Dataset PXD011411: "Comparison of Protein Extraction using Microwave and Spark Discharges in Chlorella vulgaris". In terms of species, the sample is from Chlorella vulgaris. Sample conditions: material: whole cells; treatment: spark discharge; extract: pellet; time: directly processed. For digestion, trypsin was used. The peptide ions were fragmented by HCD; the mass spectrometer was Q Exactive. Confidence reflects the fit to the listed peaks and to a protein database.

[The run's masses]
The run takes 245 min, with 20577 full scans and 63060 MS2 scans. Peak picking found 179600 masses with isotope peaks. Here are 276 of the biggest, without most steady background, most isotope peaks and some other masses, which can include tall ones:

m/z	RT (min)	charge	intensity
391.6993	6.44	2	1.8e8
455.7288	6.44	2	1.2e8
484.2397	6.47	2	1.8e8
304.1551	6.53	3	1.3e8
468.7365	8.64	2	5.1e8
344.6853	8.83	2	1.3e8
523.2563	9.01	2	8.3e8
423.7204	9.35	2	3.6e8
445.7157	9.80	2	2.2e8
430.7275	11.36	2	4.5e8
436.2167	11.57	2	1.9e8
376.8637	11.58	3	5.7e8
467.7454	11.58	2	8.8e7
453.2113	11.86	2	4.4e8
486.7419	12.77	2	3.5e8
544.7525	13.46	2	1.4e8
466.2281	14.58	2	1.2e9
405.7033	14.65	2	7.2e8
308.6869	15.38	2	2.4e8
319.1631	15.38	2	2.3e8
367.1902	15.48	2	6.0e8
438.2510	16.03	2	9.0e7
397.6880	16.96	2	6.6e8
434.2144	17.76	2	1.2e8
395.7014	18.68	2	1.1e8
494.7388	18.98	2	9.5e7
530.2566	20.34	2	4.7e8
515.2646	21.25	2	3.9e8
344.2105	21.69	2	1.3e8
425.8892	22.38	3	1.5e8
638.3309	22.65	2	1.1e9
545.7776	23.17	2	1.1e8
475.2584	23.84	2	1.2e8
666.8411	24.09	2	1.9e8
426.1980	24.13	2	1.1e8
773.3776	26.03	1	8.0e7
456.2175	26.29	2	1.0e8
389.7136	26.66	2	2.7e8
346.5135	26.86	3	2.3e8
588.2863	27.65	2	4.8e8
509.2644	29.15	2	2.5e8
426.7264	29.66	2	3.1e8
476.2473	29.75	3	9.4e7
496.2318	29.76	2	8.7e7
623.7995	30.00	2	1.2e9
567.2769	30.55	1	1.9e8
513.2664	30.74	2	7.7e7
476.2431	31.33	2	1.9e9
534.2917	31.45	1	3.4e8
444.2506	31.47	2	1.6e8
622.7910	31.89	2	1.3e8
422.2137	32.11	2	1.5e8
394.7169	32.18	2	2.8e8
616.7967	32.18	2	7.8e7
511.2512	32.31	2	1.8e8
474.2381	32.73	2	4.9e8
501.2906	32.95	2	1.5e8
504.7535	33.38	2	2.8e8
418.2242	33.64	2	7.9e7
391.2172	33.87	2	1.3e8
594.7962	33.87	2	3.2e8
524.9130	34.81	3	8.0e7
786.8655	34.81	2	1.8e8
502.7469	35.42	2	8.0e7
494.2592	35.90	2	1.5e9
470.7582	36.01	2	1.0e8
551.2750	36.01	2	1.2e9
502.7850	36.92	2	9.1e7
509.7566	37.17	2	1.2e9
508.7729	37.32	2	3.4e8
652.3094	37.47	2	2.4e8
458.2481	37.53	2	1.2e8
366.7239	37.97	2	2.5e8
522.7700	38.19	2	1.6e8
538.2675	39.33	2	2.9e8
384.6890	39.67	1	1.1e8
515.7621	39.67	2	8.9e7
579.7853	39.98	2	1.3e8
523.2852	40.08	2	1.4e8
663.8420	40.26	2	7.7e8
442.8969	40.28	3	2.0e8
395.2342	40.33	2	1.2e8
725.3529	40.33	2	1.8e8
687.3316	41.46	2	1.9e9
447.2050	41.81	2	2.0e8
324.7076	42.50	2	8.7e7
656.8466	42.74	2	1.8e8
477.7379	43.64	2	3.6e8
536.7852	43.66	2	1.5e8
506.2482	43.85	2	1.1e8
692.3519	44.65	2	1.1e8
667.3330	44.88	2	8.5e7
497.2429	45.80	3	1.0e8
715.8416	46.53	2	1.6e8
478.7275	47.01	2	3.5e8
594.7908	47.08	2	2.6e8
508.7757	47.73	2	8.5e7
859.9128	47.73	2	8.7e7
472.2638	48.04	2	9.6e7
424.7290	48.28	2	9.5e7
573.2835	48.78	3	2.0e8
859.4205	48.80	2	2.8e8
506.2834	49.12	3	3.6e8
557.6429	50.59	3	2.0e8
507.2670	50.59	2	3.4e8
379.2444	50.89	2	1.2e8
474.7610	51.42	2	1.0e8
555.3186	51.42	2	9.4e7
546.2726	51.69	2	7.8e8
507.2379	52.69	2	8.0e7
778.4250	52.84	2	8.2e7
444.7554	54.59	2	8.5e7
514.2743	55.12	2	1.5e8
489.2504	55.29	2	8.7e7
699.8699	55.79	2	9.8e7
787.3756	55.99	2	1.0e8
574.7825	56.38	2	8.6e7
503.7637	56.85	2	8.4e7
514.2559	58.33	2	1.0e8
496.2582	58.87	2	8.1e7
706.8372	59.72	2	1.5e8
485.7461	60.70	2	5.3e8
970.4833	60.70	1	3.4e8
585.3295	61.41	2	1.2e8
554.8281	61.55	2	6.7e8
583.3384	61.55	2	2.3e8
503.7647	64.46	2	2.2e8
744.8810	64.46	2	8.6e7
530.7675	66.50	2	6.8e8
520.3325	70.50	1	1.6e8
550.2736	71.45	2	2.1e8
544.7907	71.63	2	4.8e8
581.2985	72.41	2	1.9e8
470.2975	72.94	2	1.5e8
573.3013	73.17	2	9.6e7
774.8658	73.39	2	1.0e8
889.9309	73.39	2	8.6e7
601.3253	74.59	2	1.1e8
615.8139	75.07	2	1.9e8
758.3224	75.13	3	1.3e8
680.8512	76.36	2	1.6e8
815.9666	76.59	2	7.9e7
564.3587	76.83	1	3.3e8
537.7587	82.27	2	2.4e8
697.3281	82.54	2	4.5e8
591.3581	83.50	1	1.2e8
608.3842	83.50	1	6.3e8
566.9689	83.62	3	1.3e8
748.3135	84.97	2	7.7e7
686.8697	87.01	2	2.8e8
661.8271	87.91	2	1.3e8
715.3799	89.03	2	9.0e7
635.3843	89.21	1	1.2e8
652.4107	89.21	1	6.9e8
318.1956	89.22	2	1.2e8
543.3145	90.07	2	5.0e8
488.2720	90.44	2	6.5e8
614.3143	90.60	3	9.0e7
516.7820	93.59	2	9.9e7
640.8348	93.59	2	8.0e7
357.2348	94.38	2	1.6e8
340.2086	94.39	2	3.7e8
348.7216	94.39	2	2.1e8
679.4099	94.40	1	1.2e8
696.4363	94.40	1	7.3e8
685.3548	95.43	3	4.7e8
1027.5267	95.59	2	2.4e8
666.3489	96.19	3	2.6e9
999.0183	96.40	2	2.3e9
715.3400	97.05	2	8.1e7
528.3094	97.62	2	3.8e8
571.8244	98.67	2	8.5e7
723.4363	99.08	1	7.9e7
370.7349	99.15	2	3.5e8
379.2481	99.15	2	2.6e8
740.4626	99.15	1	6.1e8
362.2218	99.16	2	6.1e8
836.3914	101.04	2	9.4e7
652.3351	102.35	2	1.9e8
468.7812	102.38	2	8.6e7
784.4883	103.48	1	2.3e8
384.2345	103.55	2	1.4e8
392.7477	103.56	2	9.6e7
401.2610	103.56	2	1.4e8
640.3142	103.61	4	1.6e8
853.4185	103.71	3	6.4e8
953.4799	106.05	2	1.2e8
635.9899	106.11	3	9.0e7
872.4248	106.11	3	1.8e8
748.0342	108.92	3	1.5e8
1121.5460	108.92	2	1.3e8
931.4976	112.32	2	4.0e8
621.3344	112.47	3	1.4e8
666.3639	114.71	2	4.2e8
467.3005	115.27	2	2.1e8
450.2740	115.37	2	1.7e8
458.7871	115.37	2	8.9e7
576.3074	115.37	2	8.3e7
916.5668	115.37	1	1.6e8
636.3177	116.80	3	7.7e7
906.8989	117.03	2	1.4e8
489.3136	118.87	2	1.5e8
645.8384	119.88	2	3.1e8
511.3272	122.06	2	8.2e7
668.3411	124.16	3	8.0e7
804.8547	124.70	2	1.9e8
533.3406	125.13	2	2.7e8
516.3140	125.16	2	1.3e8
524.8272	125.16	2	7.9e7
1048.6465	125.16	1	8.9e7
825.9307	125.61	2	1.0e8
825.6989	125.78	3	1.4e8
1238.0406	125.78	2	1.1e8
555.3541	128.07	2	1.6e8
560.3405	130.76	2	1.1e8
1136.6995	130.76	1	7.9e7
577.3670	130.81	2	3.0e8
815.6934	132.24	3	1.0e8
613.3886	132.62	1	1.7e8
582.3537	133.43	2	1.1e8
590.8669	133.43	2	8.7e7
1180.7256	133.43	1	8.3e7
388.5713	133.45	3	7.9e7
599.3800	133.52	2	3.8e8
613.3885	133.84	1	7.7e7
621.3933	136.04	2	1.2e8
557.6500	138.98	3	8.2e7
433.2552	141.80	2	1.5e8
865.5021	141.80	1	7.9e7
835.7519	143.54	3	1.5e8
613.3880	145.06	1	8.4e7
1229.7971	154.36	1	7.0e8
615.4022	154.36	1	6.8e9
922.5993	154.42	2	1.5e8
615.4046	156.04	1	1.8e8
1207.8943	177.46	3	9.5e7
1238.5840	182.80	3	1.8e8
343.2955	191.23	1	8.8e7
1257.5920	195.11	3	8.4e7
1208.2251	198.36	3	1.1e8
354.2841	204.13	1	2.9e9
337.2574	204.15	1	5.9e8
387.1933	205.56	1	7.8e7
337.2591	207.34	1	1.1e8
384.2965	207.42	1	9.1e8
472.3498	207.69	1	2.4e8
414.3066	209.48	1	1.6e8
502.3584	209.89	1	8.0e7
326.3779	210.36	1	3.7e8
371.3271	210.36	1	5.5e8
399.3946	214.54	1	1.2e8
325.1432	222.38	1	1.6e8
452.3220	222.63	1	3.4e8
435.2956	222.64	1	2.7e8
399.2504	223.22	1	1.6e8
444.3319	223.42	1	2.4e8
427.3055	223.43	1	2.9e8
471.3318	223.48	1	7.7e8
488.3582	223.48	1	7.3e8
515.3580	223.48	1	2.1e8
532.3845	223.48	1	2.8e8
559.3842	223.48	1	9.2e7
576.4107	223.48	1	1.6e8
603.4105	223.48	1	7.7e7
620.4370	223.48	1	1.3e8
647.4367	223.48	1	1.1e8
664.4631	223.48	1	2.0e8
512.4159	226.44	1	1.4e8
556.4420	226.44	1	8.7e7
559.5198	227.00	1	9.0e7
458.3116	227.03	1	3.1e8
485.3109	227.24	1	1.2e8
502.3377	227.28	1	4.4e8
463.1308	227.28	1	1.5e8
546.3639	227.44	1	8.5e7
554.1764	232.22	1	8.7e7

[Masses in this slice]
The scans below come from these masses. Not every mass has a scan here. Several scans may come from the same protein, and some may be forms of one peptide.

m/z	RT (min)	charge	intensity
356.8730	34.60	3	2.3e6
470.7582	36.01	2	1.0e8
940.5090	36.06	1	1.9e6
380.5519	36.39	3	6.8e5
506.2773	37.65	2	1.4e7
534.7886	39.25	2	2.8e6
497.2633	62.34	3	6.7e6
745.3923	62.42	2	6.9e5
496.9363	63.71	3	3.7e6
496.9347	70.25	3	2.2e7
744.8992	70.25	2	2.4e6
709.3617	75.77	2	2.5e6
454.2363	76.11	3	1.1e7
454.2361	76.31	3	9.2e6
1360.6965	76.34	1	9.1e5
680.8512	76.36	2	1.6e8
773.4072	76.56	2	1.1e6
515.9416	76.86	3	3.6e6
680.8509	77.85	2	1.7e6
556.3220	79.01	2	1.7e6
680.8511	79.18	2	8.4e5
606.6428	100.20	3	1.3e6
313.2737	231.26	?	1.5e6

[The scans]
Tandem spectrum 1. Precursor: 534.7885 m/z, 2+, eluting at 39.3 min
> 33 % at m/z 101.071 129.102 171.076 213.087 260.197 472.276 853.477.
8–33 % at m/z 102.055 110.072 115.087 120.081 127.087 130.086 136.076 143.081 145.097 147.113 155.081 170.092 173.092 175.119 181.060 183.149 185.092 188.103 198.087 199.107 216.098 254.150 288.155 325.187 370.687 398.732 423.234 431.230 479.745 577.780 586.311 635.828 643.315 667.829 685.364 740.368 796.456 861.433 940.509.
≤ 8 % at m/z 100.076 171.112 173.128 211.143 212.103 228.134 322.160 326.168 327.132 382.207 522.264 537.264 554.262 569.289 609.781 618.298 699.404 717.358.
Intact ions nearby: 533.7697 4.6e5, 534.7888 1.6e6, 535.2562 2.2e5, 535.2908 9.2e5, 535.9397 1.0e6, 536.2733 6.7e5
Candidates:
1. [+57.0215]-ASGPINPDIK (prob. 80%)
2. other (prob. 20%)
Matched peaks:
101.071  a1
129.102  y1-H2O
130.086  y1-NH3
147.113  y1
188.103  a2
198.087  b2-H2O
216.098  b2
260.197  y2
325.187  internal PIN
326.168  internal PDI
327.132  internal NPD
382.207  internal GPIN
398.732  y7(2+)
472.276  y4
537.264  internal PINPD
569.289  y5-NH3
699.404  y6
796.456  y7
853.477  y8
940.509  y9

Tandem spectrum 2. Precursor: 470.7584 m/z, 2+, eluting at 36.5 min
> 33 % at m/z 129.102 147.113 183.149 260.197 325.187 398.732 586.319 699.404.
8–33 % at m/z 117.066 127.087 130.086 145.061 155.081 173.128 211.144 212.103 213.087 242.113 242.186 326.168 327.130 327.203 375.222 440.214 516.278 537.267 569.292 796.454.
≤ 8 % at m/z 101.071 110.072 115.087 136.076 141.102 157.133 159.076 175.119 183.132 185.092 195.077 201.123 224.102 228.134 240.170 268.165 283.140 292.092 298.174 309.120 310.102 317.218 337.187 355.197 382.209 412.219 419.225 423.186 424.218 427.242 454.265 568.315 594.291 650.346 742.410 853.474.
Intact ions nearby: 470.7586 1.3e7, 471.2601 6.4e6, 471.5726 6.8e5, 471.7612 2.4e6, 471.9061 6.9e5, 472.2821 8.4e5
Candidates:
1. SGPINPDIK (prob. 99%)
Matched peaks:
117.066  a2
127.087  internal GP-CO
129.102  y1-H2O
130.086  y1-NH3
145.061  b2
147.113  y1
155.081  internal GP
183.149  internal PI-CO
185.092  internal PD-CO
211.144  internal PI
212.103  internal NP
213.087  internal PD
224.102  b3-H2O
228.134  internal IN
242.113  b3
242.186  y2-H2O
260.197  y2
268.165  internal GPI
325.187  internal PIN
326.168  internal PDI
327.130  internal NPD
327.203  a4
337.187  b4-H2O
355.197  b4
375.222  y3
382.209  internal GPIN
398.732  y7(2+)
427.242  y8(2+)
440.214  internal INPD
454.265  y4-H2O
537.267  internal PINPD
569.292  y5-NH3
586.319  y5
650.346  internal PINPDI
699.404  y6
796.454  y7
853.474  y8

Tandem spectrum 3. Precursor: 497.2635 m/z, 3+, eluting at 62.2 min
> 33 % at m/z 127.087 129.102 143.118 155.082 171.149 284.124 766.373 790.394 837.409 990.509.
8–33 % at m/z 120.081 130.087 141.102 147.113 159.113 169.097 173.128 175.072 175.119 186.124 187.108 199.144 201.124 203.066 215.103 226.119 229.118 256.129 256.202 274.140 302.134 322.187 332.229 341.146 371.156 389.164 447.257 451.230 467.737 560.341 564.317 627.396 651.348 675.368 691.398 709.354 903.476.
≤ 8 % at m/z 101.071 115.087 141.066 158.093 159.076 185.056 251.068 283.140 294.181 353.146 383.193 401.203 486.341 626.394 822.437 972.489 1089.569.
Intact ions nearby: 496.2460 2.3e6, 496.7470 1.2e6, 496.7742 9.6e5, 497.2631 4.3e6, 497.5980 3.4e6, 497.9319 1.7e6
Candidates:
1. VVDSVSLN[+0.9840]DLDGKK (prob. 99%)
Matched peaks:
129.102  y1-H2O
130.087  y1-NH3
147.113  y1
171.149  a2
199.144  b2
256.129  internal SVS-H2O
274.140  internal SVS
284.124  internal VDS-H2O
302.134  internal VDS
332.229  y3
383.193  b4-H2O
389.164  internal DSVS
401.203  b4
447.257  y4
560.341  y5
675.368  y6
790.394  y7
903.476  y8
990.509  y9
1089.569  y10

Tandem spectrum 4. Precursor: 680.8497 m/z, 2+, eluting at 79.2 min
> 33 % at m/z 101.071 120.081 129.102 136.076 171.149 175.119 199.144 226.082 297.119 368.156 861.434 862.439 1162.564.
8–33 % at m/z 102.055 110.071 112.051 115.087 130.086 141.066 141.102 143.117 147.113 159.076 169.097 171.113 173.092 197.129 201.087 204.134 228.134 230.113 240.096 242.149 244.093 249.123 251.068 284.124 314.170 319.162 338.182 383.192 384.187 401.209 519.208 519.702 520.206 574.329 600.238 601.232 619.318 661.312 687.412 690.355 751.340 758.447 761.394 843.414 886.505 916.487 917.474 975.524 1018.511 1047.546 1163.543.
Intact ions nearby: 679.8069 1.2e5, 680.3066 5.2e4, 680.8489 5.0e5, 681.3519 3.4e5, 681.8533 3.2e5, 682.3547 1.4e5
Against scan 3, the neutral mass is about 129.08 Da lighter. Shared peaks include scan 3's b2, b4 and y1. Moved by the same mass: that scan's y7 to 661.312 (y6 here), y9 to 861.434 (y8 here).
Candidates:
1. VVDSVSLNDLDGK (prob. 99%)
Matched peaks:
129.102  y1-H2O
130.086  y1-NH3
147.113  y1
171.149  a2
199.144  b2
204.134  y2
314.170  b3
319.162  y3
383.192  b4-H2O
401.209  b4
661.312  y6
843.414  y8-H2O
861.434  y8
1047.546  y10
1162.564  y11

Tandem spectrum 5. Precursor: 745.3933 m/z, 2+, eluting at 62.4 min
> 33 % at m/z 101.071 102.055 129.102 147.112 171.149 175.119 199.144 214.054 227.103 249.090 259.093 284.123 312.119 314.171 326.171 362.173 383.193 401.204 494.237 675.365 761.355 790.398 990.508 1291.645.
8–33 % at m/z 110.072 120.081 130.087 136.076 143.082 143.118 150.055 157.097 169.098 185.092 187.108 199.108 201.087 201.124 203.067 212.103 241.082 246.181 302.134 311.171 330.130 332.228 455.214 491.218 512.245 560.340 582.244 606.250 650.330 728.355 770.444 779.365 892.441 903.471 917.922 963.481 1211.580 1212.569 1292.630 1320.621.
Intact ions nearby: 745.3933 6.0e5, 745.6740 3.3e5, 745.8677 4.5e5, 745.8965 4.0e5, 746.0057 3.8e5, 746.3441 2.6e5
Same neutral mass as scan 3, at another charge and at about the same time. Shared peaks include scan 3's b4, y1, y3, y5, y6, y7, y8 and y9.
Candidates:
1. VVDSVSLN[+0.9840]DLDGKK (prob. 99%)
Matched peaks:
129.102  y1-H2O
130.087  y1-NH3
147.112  y1
171.149  a2
199.144  b2
284.123  internal VDS-H2O
302.134  internal VDS
314.171  b3
332.228  y3
383.193  b4-H2O
401.204  b4
560.340  y5
675.365  y6
790.398  y7
903.471  y8
990.508  y9
1291.645  y12

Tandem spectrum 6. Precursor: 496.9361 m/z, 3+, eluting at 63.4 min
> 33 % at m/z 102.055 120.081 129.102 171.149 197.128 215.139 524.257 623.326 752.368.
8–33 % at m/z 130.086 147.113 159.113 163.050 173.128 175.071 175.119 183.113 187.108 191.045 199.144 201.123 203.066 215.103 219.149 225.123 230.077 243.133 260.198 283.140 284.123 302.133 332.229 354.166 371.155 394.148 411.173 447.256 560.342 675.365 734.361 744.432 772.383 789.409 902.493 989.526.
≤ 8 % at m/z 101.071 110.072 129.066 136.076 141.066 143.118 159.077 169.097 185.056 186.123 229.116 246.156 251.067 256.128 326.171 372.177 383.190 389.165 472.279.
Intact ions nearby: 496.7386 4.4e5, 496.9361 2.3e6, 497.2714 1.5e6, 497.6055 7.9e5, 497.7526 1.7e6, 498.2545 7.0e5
Against scan 3, the neutral mass is about 0.98 Da lighter. Shared peaks include scan 3's b2, y1, y3, y4, y5 and y6. Moved by the same mass: scan 3's y7 to 789.409, y8 to 902.493, y9 to 989.526.
Candidates:
1. VVDSVSLNDLDGKK (prob. 99%)
Matched peaks:
129.102  y1-H2O
130.086  y1-NH3
147.113  y1
171.149  a2
199.144  b2
284.123  internal VDS-H2O
302.133  internal VDS
332.229  y3
383.190  b4-H2O
389.165  internal DSVS
447.256  y4
560.342  y5
675.365  y6
772.383  y7-NH3
789.409  y7
902.493  y8
989.526  y9

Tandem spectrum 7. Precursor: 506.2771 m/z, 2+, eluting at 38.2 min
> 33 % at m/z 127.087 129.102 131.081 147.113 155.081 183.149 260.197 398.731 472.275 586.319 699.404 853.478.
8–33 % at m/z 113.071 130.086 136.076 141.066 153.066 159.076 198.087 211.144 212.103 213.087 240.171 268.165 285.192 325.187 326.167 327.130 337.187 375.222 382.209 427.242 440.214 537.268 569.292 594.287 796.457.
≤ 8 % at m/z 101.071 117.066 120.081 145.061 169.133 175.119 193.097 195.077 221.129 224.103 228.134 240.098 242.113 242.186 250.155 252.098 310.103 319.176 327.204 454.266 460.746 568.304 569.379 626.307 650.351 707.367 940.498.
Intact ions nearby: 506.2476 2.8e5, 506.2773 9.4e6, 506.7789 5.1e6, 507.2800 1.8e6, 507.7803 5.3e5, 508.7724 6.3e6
Compared with scan 2, the neutral mass is about 71.04 Da heavier. The peaks in common include that scan's y2, y3, y5, y6, y7, y7(2+), y8 and y8(2+).
Candidates:
1. ASGPINPDIK (prob. 99%)
Matched peaks:
117.066  internal SG-CO
127.087  internal GP-CO
129.102  y1-H2O
130.086  y1-NH3
131.081  a2
141.066  b2-H2O
145.061  internal SG
147.113  y1
155.081  internal GP
159.076  b2
183.149  internal PI-CO
198.087  b3-H2O
211.144  internal PI
212.103  internal NP
213.087  internal PD
224.103  internal SGP-H2O
228.134  internal IN
242.113  internal SGP
242.186  y2-H2O
260.197  y2
268.165  internal GPI
325.187  internal PIN
327.130  internal NPD
375.222  y3
382.209  internal GPIN
398.731  y7(2+)
427.242  y8(2+)
440.214  internal INPD
454.266  y4-H2O
472.275  y4
537.268  internal PINPD
568.304  y5-H2O
569.292  y5-NH3
586.319  y5
650.351  internal PINPDI
699.404  y6
796.457  y7
853.478  y8

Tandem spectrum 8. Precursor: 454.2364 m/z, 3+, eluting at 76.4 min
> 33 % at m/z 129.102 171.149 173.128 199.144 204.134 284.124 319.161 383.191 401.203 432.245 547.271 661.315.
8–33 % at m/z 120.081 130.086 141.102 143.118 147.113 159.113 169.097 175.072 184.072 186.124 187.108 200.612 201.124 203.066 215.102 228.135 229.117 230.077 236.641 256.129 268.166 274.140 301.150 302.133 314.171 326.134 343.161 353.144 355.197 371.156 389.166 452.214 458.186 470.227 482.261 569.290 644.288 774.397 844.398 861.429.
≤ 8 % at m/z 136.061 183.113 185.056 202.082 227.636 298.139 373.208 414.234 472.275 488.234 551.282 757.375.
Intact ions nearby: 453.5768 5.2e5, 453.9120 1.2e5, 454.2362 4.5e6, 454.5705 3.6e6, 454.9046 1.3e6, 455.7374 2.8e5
The same neutral mass as scan 4, in a different charge state, but 3 min earlier. Recurring here: scan 4's b2, b3, b4, y1, y2, y3, y6 and y8.
Candidates:
1. VVDSVSLNDLDGK (prob. 99%)
Matched peaks:
129.102  y1-H2O
130.086  y1-NH3
147.113  y1
171.149  a2
173.128  internal SL-CO
175.072  internal DS-CO
183.113  internal SL-H2O
185.056  internal DS-H2O
186.124  y2-H2O
187.108  y2-NH3
199.144  b2
201.124  internal SL
202.082  internal ND-CO
203.066  internal DS
204.134  y2
215.102  internal VD
228.135  internal LN
229.117  internal DL
230.077  internal ND
274.140  y5(2+)
301.150  y3-H2O
302.133  y3-NH3
314.171  b3
319.161  y3
343.161  internal LND
373.208  a4
383.191  b4-H2O
389.166  internal DSVS
401.203  b4
414.234  y4-H2O
432.245  y4
458.186  internal NDLD
482.261  b5-H2O
547.271  y5
569.290  b6-H2O
644.288  y6-NH3
661.315  y6
757.375  y7-NH3
774.397  y7
844.398  y8-NH3
861.429  y8

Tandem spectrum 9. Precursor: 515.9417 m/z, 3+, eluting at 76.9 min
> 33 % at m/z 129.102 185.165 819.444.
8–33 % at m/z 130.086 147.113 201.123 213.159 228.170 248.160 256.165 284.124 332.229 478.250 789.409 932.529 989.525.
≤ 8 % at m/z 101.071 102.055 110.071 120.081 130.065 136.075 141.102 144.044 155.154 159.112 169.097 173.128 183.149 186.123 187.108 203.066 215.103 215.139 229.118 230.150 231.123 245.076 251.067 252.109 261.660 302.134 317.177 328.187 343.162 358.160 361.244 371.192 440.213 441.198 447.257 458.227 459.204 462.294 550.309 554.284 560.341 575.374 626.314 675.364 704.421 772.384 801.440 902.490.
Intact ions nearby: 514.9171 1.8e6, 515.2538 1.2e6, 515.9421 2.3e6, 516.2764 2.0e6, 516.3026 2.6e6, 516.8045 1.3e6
Relative to scan 6, the neutral mass is about 57.02 Da heavier. Recurring here: that scan's y1, y3, y4, y5, y6, y7, y8 and y9. Moved by the same mass: that scan's b2 to 256.165.
Candidates:
1. [+57.0215]-VVDSVSLNDLDGKK (prob. 70%)
2. other (prob. 30%)
Matched peaks:
129.102  a1
130.086  y1-NH3
147.113  y1
228.170  a2
256.165  b2
284.124  internal VDS-H2O
302.134  internal VDS
332.229  y3
343.162  internal LND
371.192  b3
440.213  b4-H2O
447.257  y4
458.227  b4
560.341  y5
626.314  b6-H2O
675.364  y6
772.384  y7-NH3
789.409  y7
902.490  y8
989.525  y9

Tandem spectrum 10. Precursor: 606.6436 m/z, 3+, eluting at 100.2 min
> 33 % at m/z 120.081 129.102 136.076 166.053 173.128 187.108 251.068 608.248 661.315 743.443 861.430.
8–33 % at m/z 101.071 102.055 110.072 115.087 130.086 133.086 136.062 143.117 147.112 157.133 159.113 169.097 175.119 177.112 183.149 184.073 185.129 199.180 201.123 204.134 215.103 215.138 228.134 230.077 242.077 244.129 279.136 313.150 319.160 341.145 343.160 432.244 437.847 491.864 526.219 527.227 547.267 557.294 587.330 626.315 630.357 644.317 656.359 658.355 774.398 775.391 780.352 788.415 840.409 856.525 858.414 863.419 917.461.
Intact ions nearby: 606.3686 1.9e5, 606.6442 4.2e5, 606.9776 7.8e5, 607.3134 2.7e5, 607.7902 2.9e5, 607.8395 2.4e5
Relative to scan 8, this peptide measures about 457.22 Da heavier. Shared peaks include that scan's y1, y2, y3, y4, y5, y6, y7 and y8. Moved by the same mass: scan 8's b2 to 656.359 (b6 here), b4 to 858.414 (b8 here).
Candidates:
1. DVDKVVDSVSLNDLDGK (prob. 99%)
Matched peaks:
129.102  y1-H2O
130.086  y1-NH3
147.112  y1
187.108  a2
204.134  y2
215.103  b2
319.160  y3
343.160  internal LND
432.244  y4
547.267  y5
557.294  b5
656.359  b6
661.315  y6
774.398  y7
840.409  b8-H2O
858.414  b8
861.430  y8

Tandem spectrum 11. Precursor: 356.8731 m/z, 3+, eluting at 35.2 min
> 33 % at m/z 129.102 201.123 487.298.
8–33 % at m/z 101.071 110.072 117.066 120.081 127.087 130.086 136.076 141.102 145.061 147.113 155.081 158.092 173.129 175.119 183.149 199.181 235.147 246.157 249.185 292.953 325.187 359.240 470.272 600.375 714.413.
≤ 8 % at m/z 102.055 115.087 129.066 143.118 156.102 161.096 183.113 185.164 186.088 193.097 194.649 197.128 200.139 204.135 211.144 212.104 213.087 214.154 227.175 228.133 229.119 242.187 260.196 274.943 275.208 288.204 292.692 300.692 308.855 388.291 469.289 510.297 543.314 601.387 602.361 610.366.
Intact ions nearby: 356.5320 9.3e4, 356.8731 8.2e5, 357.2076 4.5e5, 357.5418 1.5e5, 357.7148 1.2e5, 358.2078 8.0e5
Relative to scan 2, the neutral mass is about 128.10 Da heavier. Recurring here: that scan's b2 and y1. Shifted by that mass: scan 2's y2 to 388.291 (y3 here), y5 to 714.413 (y6 here).
Candidates:
1. SGPINPDIKK (prob. 85%)
2. other (prob. 15%)
Matched peaks:
117.066  a2
129.102  y1-H2O
130.086  y1-NH3
145.061  b2
147.113  y1
194.649  y3(2+)
275.208  y2
300.692  y5(2+)
308.855  y8(3+)
388.291  y3
600.375  y5
714.413  y6

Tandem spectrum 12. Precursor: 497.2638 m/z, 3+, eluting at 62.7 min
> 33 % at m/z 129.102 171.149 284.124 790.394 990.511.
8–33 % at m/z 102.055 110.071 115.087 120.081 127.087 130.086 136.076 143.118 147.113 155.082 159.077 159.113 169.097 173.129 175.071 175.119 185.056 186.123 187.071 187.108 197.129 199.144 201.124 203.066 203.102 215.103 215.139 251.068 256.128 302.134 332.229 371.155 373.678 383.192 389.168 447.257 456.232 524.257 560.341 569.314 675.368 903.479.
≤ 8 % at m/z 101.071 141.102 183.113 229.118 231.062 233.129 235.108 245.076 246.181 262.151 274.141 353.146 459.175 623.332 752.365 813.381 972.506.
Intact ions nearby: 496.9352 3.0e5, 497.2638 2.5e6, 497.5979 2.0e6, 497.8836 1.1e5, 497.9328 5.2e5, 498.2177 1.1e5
The same precursor as scan 3. The peaks in common include that scan's y1, y3, y4, y5, y6, y7, y8 and y9.
Candidates:
1. VVDSVSLN[+0.9840]DLDGKK (prob. 99%)
Matched peaks:
129.102  y1-H2O
130.086  y1-NH3
147.113  y1
171.149  a2
199.144  b2
256.128  internal SVS-H2O
274.141  internal SVS
284.124  internal VDS-H2O
302.134  internal VDS
332.229  y3
383.192  b4-H2O
389.168  internal DSVS
447.257  y4
459.175  internal N[+0.9840]DLD
560.341  y5
675.368  y6
790.394  y7
903.479  y8
972.506  y9-H2O
990.511  y9

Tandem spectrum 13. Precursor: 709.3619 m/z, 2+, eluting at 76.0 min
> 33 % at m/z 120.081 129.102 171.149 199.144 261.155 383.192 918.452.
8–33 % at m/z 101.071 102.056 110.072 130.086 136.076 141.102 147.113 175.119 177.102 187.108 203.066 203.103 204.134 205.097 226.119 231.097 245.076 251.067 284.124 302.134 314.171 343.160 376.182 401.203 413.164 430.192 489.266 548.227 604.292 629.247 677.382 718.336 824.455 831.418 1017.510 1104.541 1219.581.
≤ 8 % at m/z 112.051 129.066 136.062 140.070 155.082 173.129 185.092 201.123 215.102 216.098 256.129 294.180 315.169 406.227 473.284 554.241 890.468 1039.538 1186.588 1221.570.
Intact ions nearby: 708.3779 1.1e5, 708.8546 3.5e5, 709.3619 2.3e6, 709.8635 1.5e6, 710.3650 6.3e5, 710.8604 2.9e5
Relative to scan 8, this peptide measures about 57.02 Da heavier. The peaks in common include scan 8's b2, b3, b4, y1 and y2. Shifted by that mass: scan 8's y3 to 376.182, y4 to 489.266, y5 to 604.292, y6 to 718.336, y7 to 831.418.
Candidates:
1. VVDSVSLNDLD[+57.0215]GK (prob. 70%)
2. other (prob. 30%)
Matched peaks:
129.102  y1-H2O
130.086  y1-NH3
147.113  y1
171.149  a2
173.129  internal SL-CO
187.108  y2-NH3
199.144  b2
201.123  internal SL
203.066  internal DS
204.134  y2
215.102  internal VD
284.124  internal VDS-H2O
302.134  internal VDS
314.171  b3
343.160  internal LND
376.182  y3
383.192  b4-H2O
401.203  b4
430.192  internal SLND
489.266  y4
604.292  y5
718.336  y6
831.418  y7
918.452  y8
1017.510  y9
1219.581  y11

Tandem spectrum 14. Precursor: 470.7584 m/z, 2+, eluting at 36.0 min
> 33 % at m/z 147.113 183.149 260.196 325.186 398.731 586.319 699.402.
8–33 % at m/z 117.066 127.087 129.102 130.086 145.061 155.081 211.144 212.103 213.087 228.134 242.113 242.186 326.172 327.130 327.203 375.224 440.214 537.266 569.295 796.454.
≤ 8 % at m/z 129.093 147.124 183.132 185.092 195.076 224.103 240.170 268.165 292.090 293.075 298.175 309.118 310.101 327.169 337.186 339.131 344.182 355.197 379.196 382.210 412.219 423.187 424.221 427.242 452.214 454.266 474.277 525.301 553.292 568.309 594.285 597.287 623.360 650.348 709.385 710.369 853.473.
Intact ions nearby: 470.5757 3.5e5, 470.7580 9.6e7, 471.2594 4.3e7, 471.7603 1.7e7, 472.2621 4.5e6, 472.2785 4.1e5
Same precursor as scan 2. Recurring here: that scan's y2, y3, y5, y6, y7, y7(2+), y8 and y8(2+).
Candidates:
1. SGPINPDIK (prob. 99%)
Matched peaks:
117.066  a2
127.087  internal GP-CO
129.102  y1-H2O
130.086  y1-NH3
145.061  b2
147.113  y1
155.081  internal GP
183.149  internal PI-CO
185.092  internal PD-CO
211.144  internal PI
212.103  internal NP
213.087  internal PD
224.103  b3-H2O
228.134  internal IN
242.113  b3
242.186  y2-H2O
260.196  y2
268.165  internal GPI
325.186  internal PIN
326.172  internal PDI
327.130  internal NPD
327.203  a4
337.186  b4-H2O
355.197  b4
375.224  y3
382.210  internal GPIN
398.731  y7(2+)
427.242  y8(2+)
440.214  internal INPD
452.214  b5-NH3
454.266  y4-H2O
537.266  internal PINPD
568.309  y5-H2O
569.295  y5-NH3
586.319  y5
650.348  internal PINPDI
699.402  y6
796.454  y7
853.473  y8

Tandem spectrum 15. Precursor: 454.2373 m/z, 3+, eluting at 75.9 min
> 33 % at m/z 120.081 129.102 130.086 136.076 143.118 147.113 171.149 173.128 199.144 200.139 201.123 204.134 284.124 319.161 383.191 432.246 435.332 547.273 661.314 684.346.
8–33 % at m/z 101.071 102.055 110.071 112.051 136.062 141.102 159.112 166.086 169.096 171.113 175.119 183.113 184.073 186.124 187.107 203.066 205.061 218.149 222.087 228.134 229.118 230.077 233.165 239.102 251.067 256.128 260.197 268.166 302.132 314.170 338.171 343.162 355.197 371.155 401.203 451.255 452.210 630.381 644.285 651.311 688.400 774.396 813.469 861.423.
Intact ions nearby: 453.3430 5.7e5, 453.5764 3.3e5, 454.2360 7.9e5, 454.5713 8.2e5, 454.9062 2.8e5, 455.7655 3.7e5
The same precursor as scan 8. The peaks in common include scan 8's y1, y2, y3, y4, y5, y6, y7 and y8.
Candidates:
1. VVDSVSLNDLDGK (prob. 99%)
Matched peaks:
129.102  y1-H2O
130.086  y1-NH3
147.113  y1
171.149  a2
186.124  y2-H2O
187.107  y2-NH3
199.144  b2
204.134  y2
302.132  y3-NH3
314.170  b3
319.161  y3
343.162  internal LND
383.191  b4-H2O
401.203  b4
432.246  y4
547.273  y5
644.285  y6-NH3
661.314  y6
774.396  y7
861.423  y8

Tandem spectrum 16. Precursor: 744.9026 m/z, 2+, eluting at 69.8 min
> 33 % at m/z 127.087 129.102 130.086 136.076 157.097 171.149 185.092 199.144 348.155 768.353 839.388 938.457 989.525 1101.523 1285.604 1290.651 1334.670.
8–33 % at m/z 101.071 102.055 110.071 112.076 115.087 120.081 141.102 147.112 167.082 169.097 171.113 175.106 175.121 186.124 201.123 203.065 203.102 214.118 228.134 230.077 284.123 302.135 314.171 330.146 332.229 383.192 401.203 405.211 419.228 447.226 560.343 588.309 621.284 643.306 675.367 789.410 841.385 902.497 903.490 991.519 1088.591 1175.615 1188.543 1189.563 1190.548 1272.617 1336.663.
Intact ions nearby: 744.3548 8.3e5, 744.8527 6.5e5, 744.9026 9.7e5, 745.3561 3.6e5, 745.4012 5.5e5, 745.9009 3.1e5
Same neutral mass as scan 6, in a different charge state, but 6 min later. Recurring here: that scan's b2, y1, y3, y5, y6, y7, y8 and y9.
Candidates:
1. VVDSVSLNDLDGKK (prob. 90%)
Matched peaks:
129.102  y1-H2O
130.086  y1-NH3
147.112  y1
171.149  a2
199.144  b2
284.123  internal VDS-H2O
302.135  internal VDS
314.171  b3
332.229  y3
383.192  b4-H2O
401.203  b4
560.343  y5
675.367  y6
789.410  y7
902.497  y8
989.525  y9
1088.591  y10
1175.615  y11
1290.651  y12

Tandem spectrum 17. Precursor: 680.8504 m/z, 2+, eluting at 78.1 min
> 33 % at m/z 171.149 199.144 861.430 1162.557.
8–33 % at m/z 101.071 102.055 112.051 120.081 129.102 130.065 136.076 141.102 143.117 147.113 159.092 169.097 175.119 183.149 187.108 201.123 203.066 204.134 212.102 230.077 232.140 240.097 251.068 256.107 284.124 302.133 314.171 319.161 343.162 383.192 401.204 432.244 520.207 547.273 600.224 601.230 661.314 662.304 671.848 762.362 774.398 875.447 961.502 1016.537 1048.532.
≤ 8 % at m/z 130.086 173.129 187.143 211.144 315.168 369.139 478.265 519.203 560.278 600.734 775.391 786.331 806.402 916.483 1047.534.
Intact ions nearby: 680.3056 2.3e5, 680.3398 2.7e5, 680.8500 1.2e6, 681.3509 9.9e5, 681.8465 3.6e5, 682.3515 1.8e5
The same neutral mass as scan 8, at another charge, but 2 min later. The peaks in common include that scan's y1, y2, y3, y4, y5, y6, y7 and y8.
Candidates:
1. VVDSVSLNDLDGK (prob. 99%)
Matched peaks:
129.102  y1-H2O
130.086  y1-NH3
147.113  y1
171.149  a2
173.129  internal SL-CO
187.108  y2-NH3
199.144  b2
201.123  internal SL
203.066  internal DS
204.134  y2
230.077  internal ND
302.133  y3-NH3
314.171  b3
315.168  internal SLN
319.161  y3
343.162  internal LND
383.192  b4-H2O
401.204  b4
432.244  y4
547.273  y5
661.314  y6
671.848  parent-H2O(2+)
774.398  y7
861.430  y8
1047.534  y10
1048.532  y10 isotope
1162.557  y11

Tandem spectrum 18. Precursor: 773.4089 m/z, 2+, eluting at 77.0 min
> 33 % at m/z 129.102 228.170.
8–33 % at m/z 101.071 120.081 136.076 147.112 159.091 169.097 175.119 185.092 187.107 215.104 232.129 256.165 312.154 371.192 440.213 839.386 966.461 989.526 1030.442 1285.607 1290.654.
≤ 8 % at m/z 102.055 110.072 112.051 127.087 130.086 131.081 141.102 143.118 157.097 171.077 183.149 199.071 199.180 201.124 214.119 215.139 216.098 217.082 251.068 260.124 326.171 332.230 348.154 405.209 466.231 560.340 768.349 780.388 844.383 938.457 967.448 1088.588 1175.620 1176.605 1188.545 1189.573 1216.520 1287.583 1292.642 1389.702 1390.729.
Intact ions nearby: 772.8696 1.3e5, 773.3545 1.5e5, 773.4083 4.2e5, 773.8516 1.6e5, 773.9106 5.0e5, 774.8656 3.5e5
Compared with scan 16, the neutral mass is about 57.01 Da heavier. The peaks in common include that scan's y1, y3, y5, y9, y10, y11 and y12. Moved by the same mass: scan 16's b3 to 371.192.
Candidates:
1. [+57.0215]-VVDSVSLNDLDGKK (prob. 85%)
2. other (prob. 15%)
Matched peaks:
129.102  a1
130.086  y1-NH3
147.112  y1
157.097  b1
169.097  internal SV-H2O
187.107  internal SV
201.124  internal SL
215.104  internal VD
228.170  a2
256.165  b2
332.230  y3
371.192  b3
440.213  b4-H2O
560.340  y5
989.526  y9
1088.588  y10
1175.620  y11
1290.654  y12

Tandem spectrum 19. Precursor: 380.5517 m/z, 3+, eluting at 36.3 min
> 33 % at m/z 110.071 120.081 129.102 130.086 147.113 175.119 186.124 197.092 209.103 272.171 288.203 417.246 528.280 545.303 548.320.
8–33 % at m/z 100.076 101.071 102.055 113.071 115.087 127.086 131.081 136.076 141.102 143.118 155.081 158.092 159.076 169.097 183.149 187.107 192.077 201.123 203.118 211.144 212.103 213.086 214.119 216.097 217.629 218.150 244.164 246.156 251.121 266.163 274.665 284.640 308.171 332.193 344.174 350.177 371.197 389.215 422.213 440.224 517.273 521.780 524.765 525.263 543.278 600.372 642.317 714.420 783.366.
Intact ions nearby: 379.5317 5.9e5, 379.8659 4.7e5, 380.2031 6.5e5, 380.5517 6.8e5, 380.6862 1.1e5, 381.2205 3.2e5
Against scan 11, this peptide measures about 71.04 Da heavier. Shared peaks include that scan's y1, y5 and y6. Shifted by that mass: that scan's b2 to 216.097 (b3 here).
Candidates:
1. ASGPINPDIKK (prob. 80%)
2. other (prob. 20%)
Matched peaks:
129.102  y1-H2O
130.086  y1-NH3
131.081  a2
147.113  y1
159.076  b2
216.097  b3
600.372  y5
714.420  y6

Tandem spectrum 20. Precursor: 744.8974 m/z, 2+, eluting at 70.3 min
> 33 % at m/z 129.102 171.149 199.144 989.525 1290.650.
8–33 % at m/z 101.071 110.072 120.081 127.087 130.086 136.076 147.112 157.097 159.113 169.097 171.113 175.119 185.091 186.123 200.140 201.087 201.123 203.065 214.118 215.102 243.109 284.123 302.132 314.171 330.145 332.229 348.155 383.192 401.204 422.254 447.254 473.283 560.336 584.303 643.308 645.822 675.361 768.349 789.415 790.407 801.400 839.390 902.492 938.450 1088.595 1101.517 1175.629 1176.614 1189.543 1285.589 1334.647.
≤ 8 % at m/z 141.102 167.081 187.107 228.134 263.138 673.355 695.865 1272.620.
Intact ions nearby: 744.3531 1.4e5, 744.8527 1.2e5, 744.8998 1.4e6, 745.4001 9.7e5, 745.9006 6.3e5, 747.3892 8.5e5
The same neutral mass as scan 6, at another charge, but 7 min later. Recurring here: that scan's y1, y3, y4, y5, y6, y7, y8 and y9.
Candidates:
1. VVDSVSLNDLDGKK (prob. 99%)
Matched peaks:
129.102  y1-H2O
130.086  y1-NH3
147.112  y1
159.113  internal SV-CO
169.097  internal SV-H2O
171.149  a2
186.123  internal GK
187.107  internal SV
199.144  b2
200.140  internal LN-CO
201.123  internal SL
203.065  internal DS
215.102  internal VD
228.134  internal LN
284.123  internal VDS-H2O
302.132  internal VDS
314.171  b3
332.229  y3
383.192  b4-H2O
401.204  b4
447.254  y4
560.336  y5
645.822  y12(2+)
675.361  y6
789.415  y7
902.492  y8
989.525  y9
1088.595  y10
1175.629  y11
1290.650  y12

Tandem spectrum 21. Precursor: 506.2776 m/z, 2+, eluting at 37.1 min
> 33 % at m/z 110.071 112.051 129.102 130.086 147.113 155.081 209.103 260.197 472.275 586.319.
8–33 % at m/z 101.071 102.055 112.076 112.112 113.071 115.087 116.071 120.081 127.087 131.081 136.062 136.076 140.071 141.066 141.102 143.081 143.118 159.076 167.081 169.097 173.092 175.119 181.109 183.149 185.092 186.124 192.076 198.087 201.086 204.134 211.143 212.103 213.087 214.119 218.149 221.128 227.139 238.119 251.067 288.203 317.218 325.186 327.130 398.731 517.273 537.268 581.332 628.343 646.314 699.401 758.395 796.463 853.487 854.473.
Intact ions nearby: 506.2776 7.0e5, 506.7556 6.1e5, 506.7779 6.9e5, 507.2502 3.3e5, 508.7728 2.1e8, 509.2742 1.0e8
Same precursor as scan 7. Recurring here: scan 7's b2, y1, y2, y4, y5, y6, y7 and y7(2+).
Candidates:
1. ASGPINPDIK (prob. 99%)
Matched peaks:
129.102  y1-H2O
130.086  y1-NH3
131.081  a2
141.066  b2-H2O
147.113  y1
159.076  b2
198.087  b3-H2O
260.197  y2
325.186  internal PIN
327.130  internal NPD
398.731  y7(2+)
472.275  y4
537.268  internal PINPD
586.319  y5
699.401  y6
796.463  y7

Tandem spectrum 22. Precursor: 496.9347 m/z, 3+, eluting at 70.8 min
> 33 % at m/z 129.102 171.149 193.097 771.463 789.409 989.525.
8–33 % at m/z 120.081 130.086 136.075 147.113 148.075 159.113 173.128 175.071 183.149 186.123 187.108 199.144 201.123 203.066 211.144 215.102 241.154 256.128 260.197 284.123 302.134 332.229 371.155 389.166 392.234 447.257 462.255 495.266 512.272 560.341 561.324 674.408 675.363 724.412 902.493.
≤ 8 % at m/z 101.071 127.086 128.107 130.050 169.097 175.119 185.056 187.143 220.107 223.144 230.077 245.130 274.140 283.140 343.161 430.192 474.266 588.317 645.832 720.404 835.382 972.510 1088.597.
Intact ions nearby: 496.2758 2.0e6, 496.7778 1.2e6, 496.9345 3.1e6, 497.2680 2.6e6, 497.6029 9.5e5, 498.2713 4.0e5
Same neutral mass as scan 20, at another charge. The peaks in common include that scan's y4, y5, y6, y7, y8, y9, y10 and y12(2+).
Candidates:
1. VVDSVSLNDLDGKK (prob. 99%)
Matched peaks:
129.102  y1-H2O
130.086  y1-NH3
147.113  y1
171.149  a2
199.144  b2
256.128  internal SVS-H2O
274.140  internal SVS
284.123  internal VDS-H2O
302.134  internal VDS
332.229  y3
343.161  internal LND
389.166  internal DSVS
430.192  internal SLND
447.257  y4
495.266  y9(2+)
560.341  y5
588.317  y11(2+)
645.832  y12(2+)
675.363  y6
789.409  y7
902.493  y8
989.525  y9
1088.597  y10

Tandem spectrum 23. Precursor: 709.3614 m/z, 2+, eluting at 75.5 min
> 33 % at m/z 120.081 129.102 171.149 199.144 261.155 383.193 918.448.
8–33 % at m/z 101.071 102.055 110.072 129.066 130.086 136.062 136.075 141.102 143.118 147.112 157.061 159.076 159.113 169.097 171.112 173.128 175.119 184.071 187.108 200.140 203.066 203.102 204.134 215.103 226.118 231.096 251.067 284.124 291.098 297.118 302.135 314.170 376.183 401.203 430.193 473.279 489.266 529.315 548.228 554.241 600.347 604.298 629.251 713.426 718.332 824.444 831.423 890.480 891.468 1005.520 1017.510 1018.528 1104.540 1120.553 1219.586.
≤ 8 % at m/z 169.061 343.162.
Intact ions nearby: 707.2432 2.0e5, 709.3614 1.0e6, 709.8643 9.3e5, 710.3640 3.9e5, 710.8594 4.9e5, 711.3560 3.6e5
Relative to scan 15, the neutral mass is about 57.02 Da heavier. Recurring here: scan 15's b2, b3, b4, y1 and y2. Moved by the same mass: that scan's y3 to 376.183, y4 to 489.266, y5 to 604.298, y6 to 718.332, y7 to 831.423.
Candidates:
1. VVDSVSLNDLD[+57.0215]GK (prob. 70%)
2. other (prob. 30%)
Matched peaks:
129.102  y1-H2O
130.086  y1-NH3
147.112  y1
171.149  a2
187.108  y2-NH3
199.144  b2
203.066  internal DS
204.134  y2
215.103  internal VD
284.124  internal VDS-H2O
302.135  internal VDS
314.170  b3
343.162  internal LND
376.183  y3
383.193  b4-H2O
401.203  b4
430.193  internal SLND
489.266  y4
604.298  y5
718.332  y6
831.423  y7
918.448  y8
1017.510  y9
1104.540  y10
1219.586  y11

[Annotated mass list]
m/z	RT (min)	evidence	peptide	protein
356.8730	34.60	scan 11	SGPINPDIKK	Iron-binding zinc finger CDGSH type domain-containing protein (A0A9D4TSB6)
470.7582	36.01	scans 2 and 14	SGPINPDIK	Iron-binding zinc finger CDGSH type domain-containing protein (A0A9D4TSB6)
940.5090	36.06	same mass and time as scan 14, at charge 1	SGPINPDIK	Iron-binding zinc finger CDGSH type domain-containing protein (A0A9D4TSB6)
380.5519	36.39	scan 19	ASGPINPDIKK (uncertain)	Iron-binding zinc finger CDGSH type domain-containing protein (A0A9D4TSB6), if the peptide is right
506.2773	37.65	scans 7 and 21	ASGPINPDIK	Iron-binding zinc finger CDGSH type domain-containing protein (A0A9D4TSB6)
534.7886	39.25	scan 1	[+57.0215]-ASGPINPDIK (uncertain)	Iron-binding zinc finger CDGSH type domain-containing protein (A0A9D4TSB6), if the peptide is right
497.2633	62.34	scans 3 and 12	VVDSVSLN[+0.9840]DLDGKK	Iron-binding zinc finger CDGSH type domain-containing protein (A0A9D4TSB6)
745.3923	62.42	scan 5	VVDSVSLN[+0.9840]DLDGKK	Iron-binding zinc finger CDGSH type domain-containing protein (A0A9D4TSB6)
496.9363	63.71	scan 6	VVDSVSLNDLDGKK	Iron-binding zinc finger CDGSH type domain-containing protein (A0A9D4TSB6)
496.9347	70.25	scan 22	VVDSVSLNDLDGKK	Iron-binding zinc finger CDGSH type domain-containing protein (A0A9D4TSB6)
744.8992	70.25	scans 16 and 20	VVDSVSLNDLDGKK	Iron-binding zinc finger CDGSH type domain-containing protein (A0A9D4TSB6)
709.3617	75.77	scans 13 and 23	VVDSVSLNDLD[+57.0215]GK (uncertain)	Iron-binding zinc finger CDGSH type domain-containing protein (A0A9D4TSB6), if the peptide is right
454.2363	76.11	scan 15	VVDSVSLNDLDGK	Iron-binding zinc finger CDGSH type domain-containing protein (A0A9D4TSB6)
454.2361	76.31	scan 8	VVDSVSLNDLDGK	Iron-binding zinc finger CDGSH type domain-containing protein (A0A9D4TSB6)
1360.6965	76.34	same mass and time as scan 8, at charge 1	VVDSVSLNDLDGK	Iron-binding zinc finger CDGSH type domain-containing protein (A0A9D4TSB6)
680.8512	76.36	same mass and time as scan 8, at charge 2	VVDSVSLNDLDGK	Iron-binding zinc finger CDGSH type domain-containing protein (A0A9D4TSB6)
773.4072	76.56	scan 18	[+57.0215]-VVDSVSLNDLDGKK	Iron-binding zinc finger CDGSH type domain-containing protein (A0A9D4TSB6)
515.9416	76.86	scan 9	[+57.0215]-VVDSVSLNDLDGKK (uncertain)	Iron-binding zinc finger CDGSH type domain-containing protein (A0A9D4TSB6), if the peptide is right
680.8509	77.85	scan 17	VVDSVSLNDLDGK	Iron-binding zinc finger CDGSH type domain-containing protein (A0A9D4TSB6)
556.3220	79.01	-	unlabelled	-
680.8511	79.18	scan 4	VVDSVSLNDLDGK	Iron-binding zinc finger CDGSH type domain-containing protein (A0A9D4TSB6)
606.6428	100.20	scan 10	DVDKVVDSVSLNDLDGK	Iron-binding zinc finger CDGSH type domain-containing protein (A0A9D4TSB6)
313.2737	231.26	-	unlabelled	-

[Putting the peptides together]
- Scans 2, 3, 4, 5, 6, 7, 8, 10, 11, 12, 14, 15, 16, 17, 18, 20, 21 and 22: 6 peptides of Iron-binding zinc finger CDGSH type domain-containing protein (D9Q98_003208, A0A9D4TSB6). These scans cover residues 33-61 of its 101 residues. Scans 1, 9, 13, 19 and 23 may belong here too.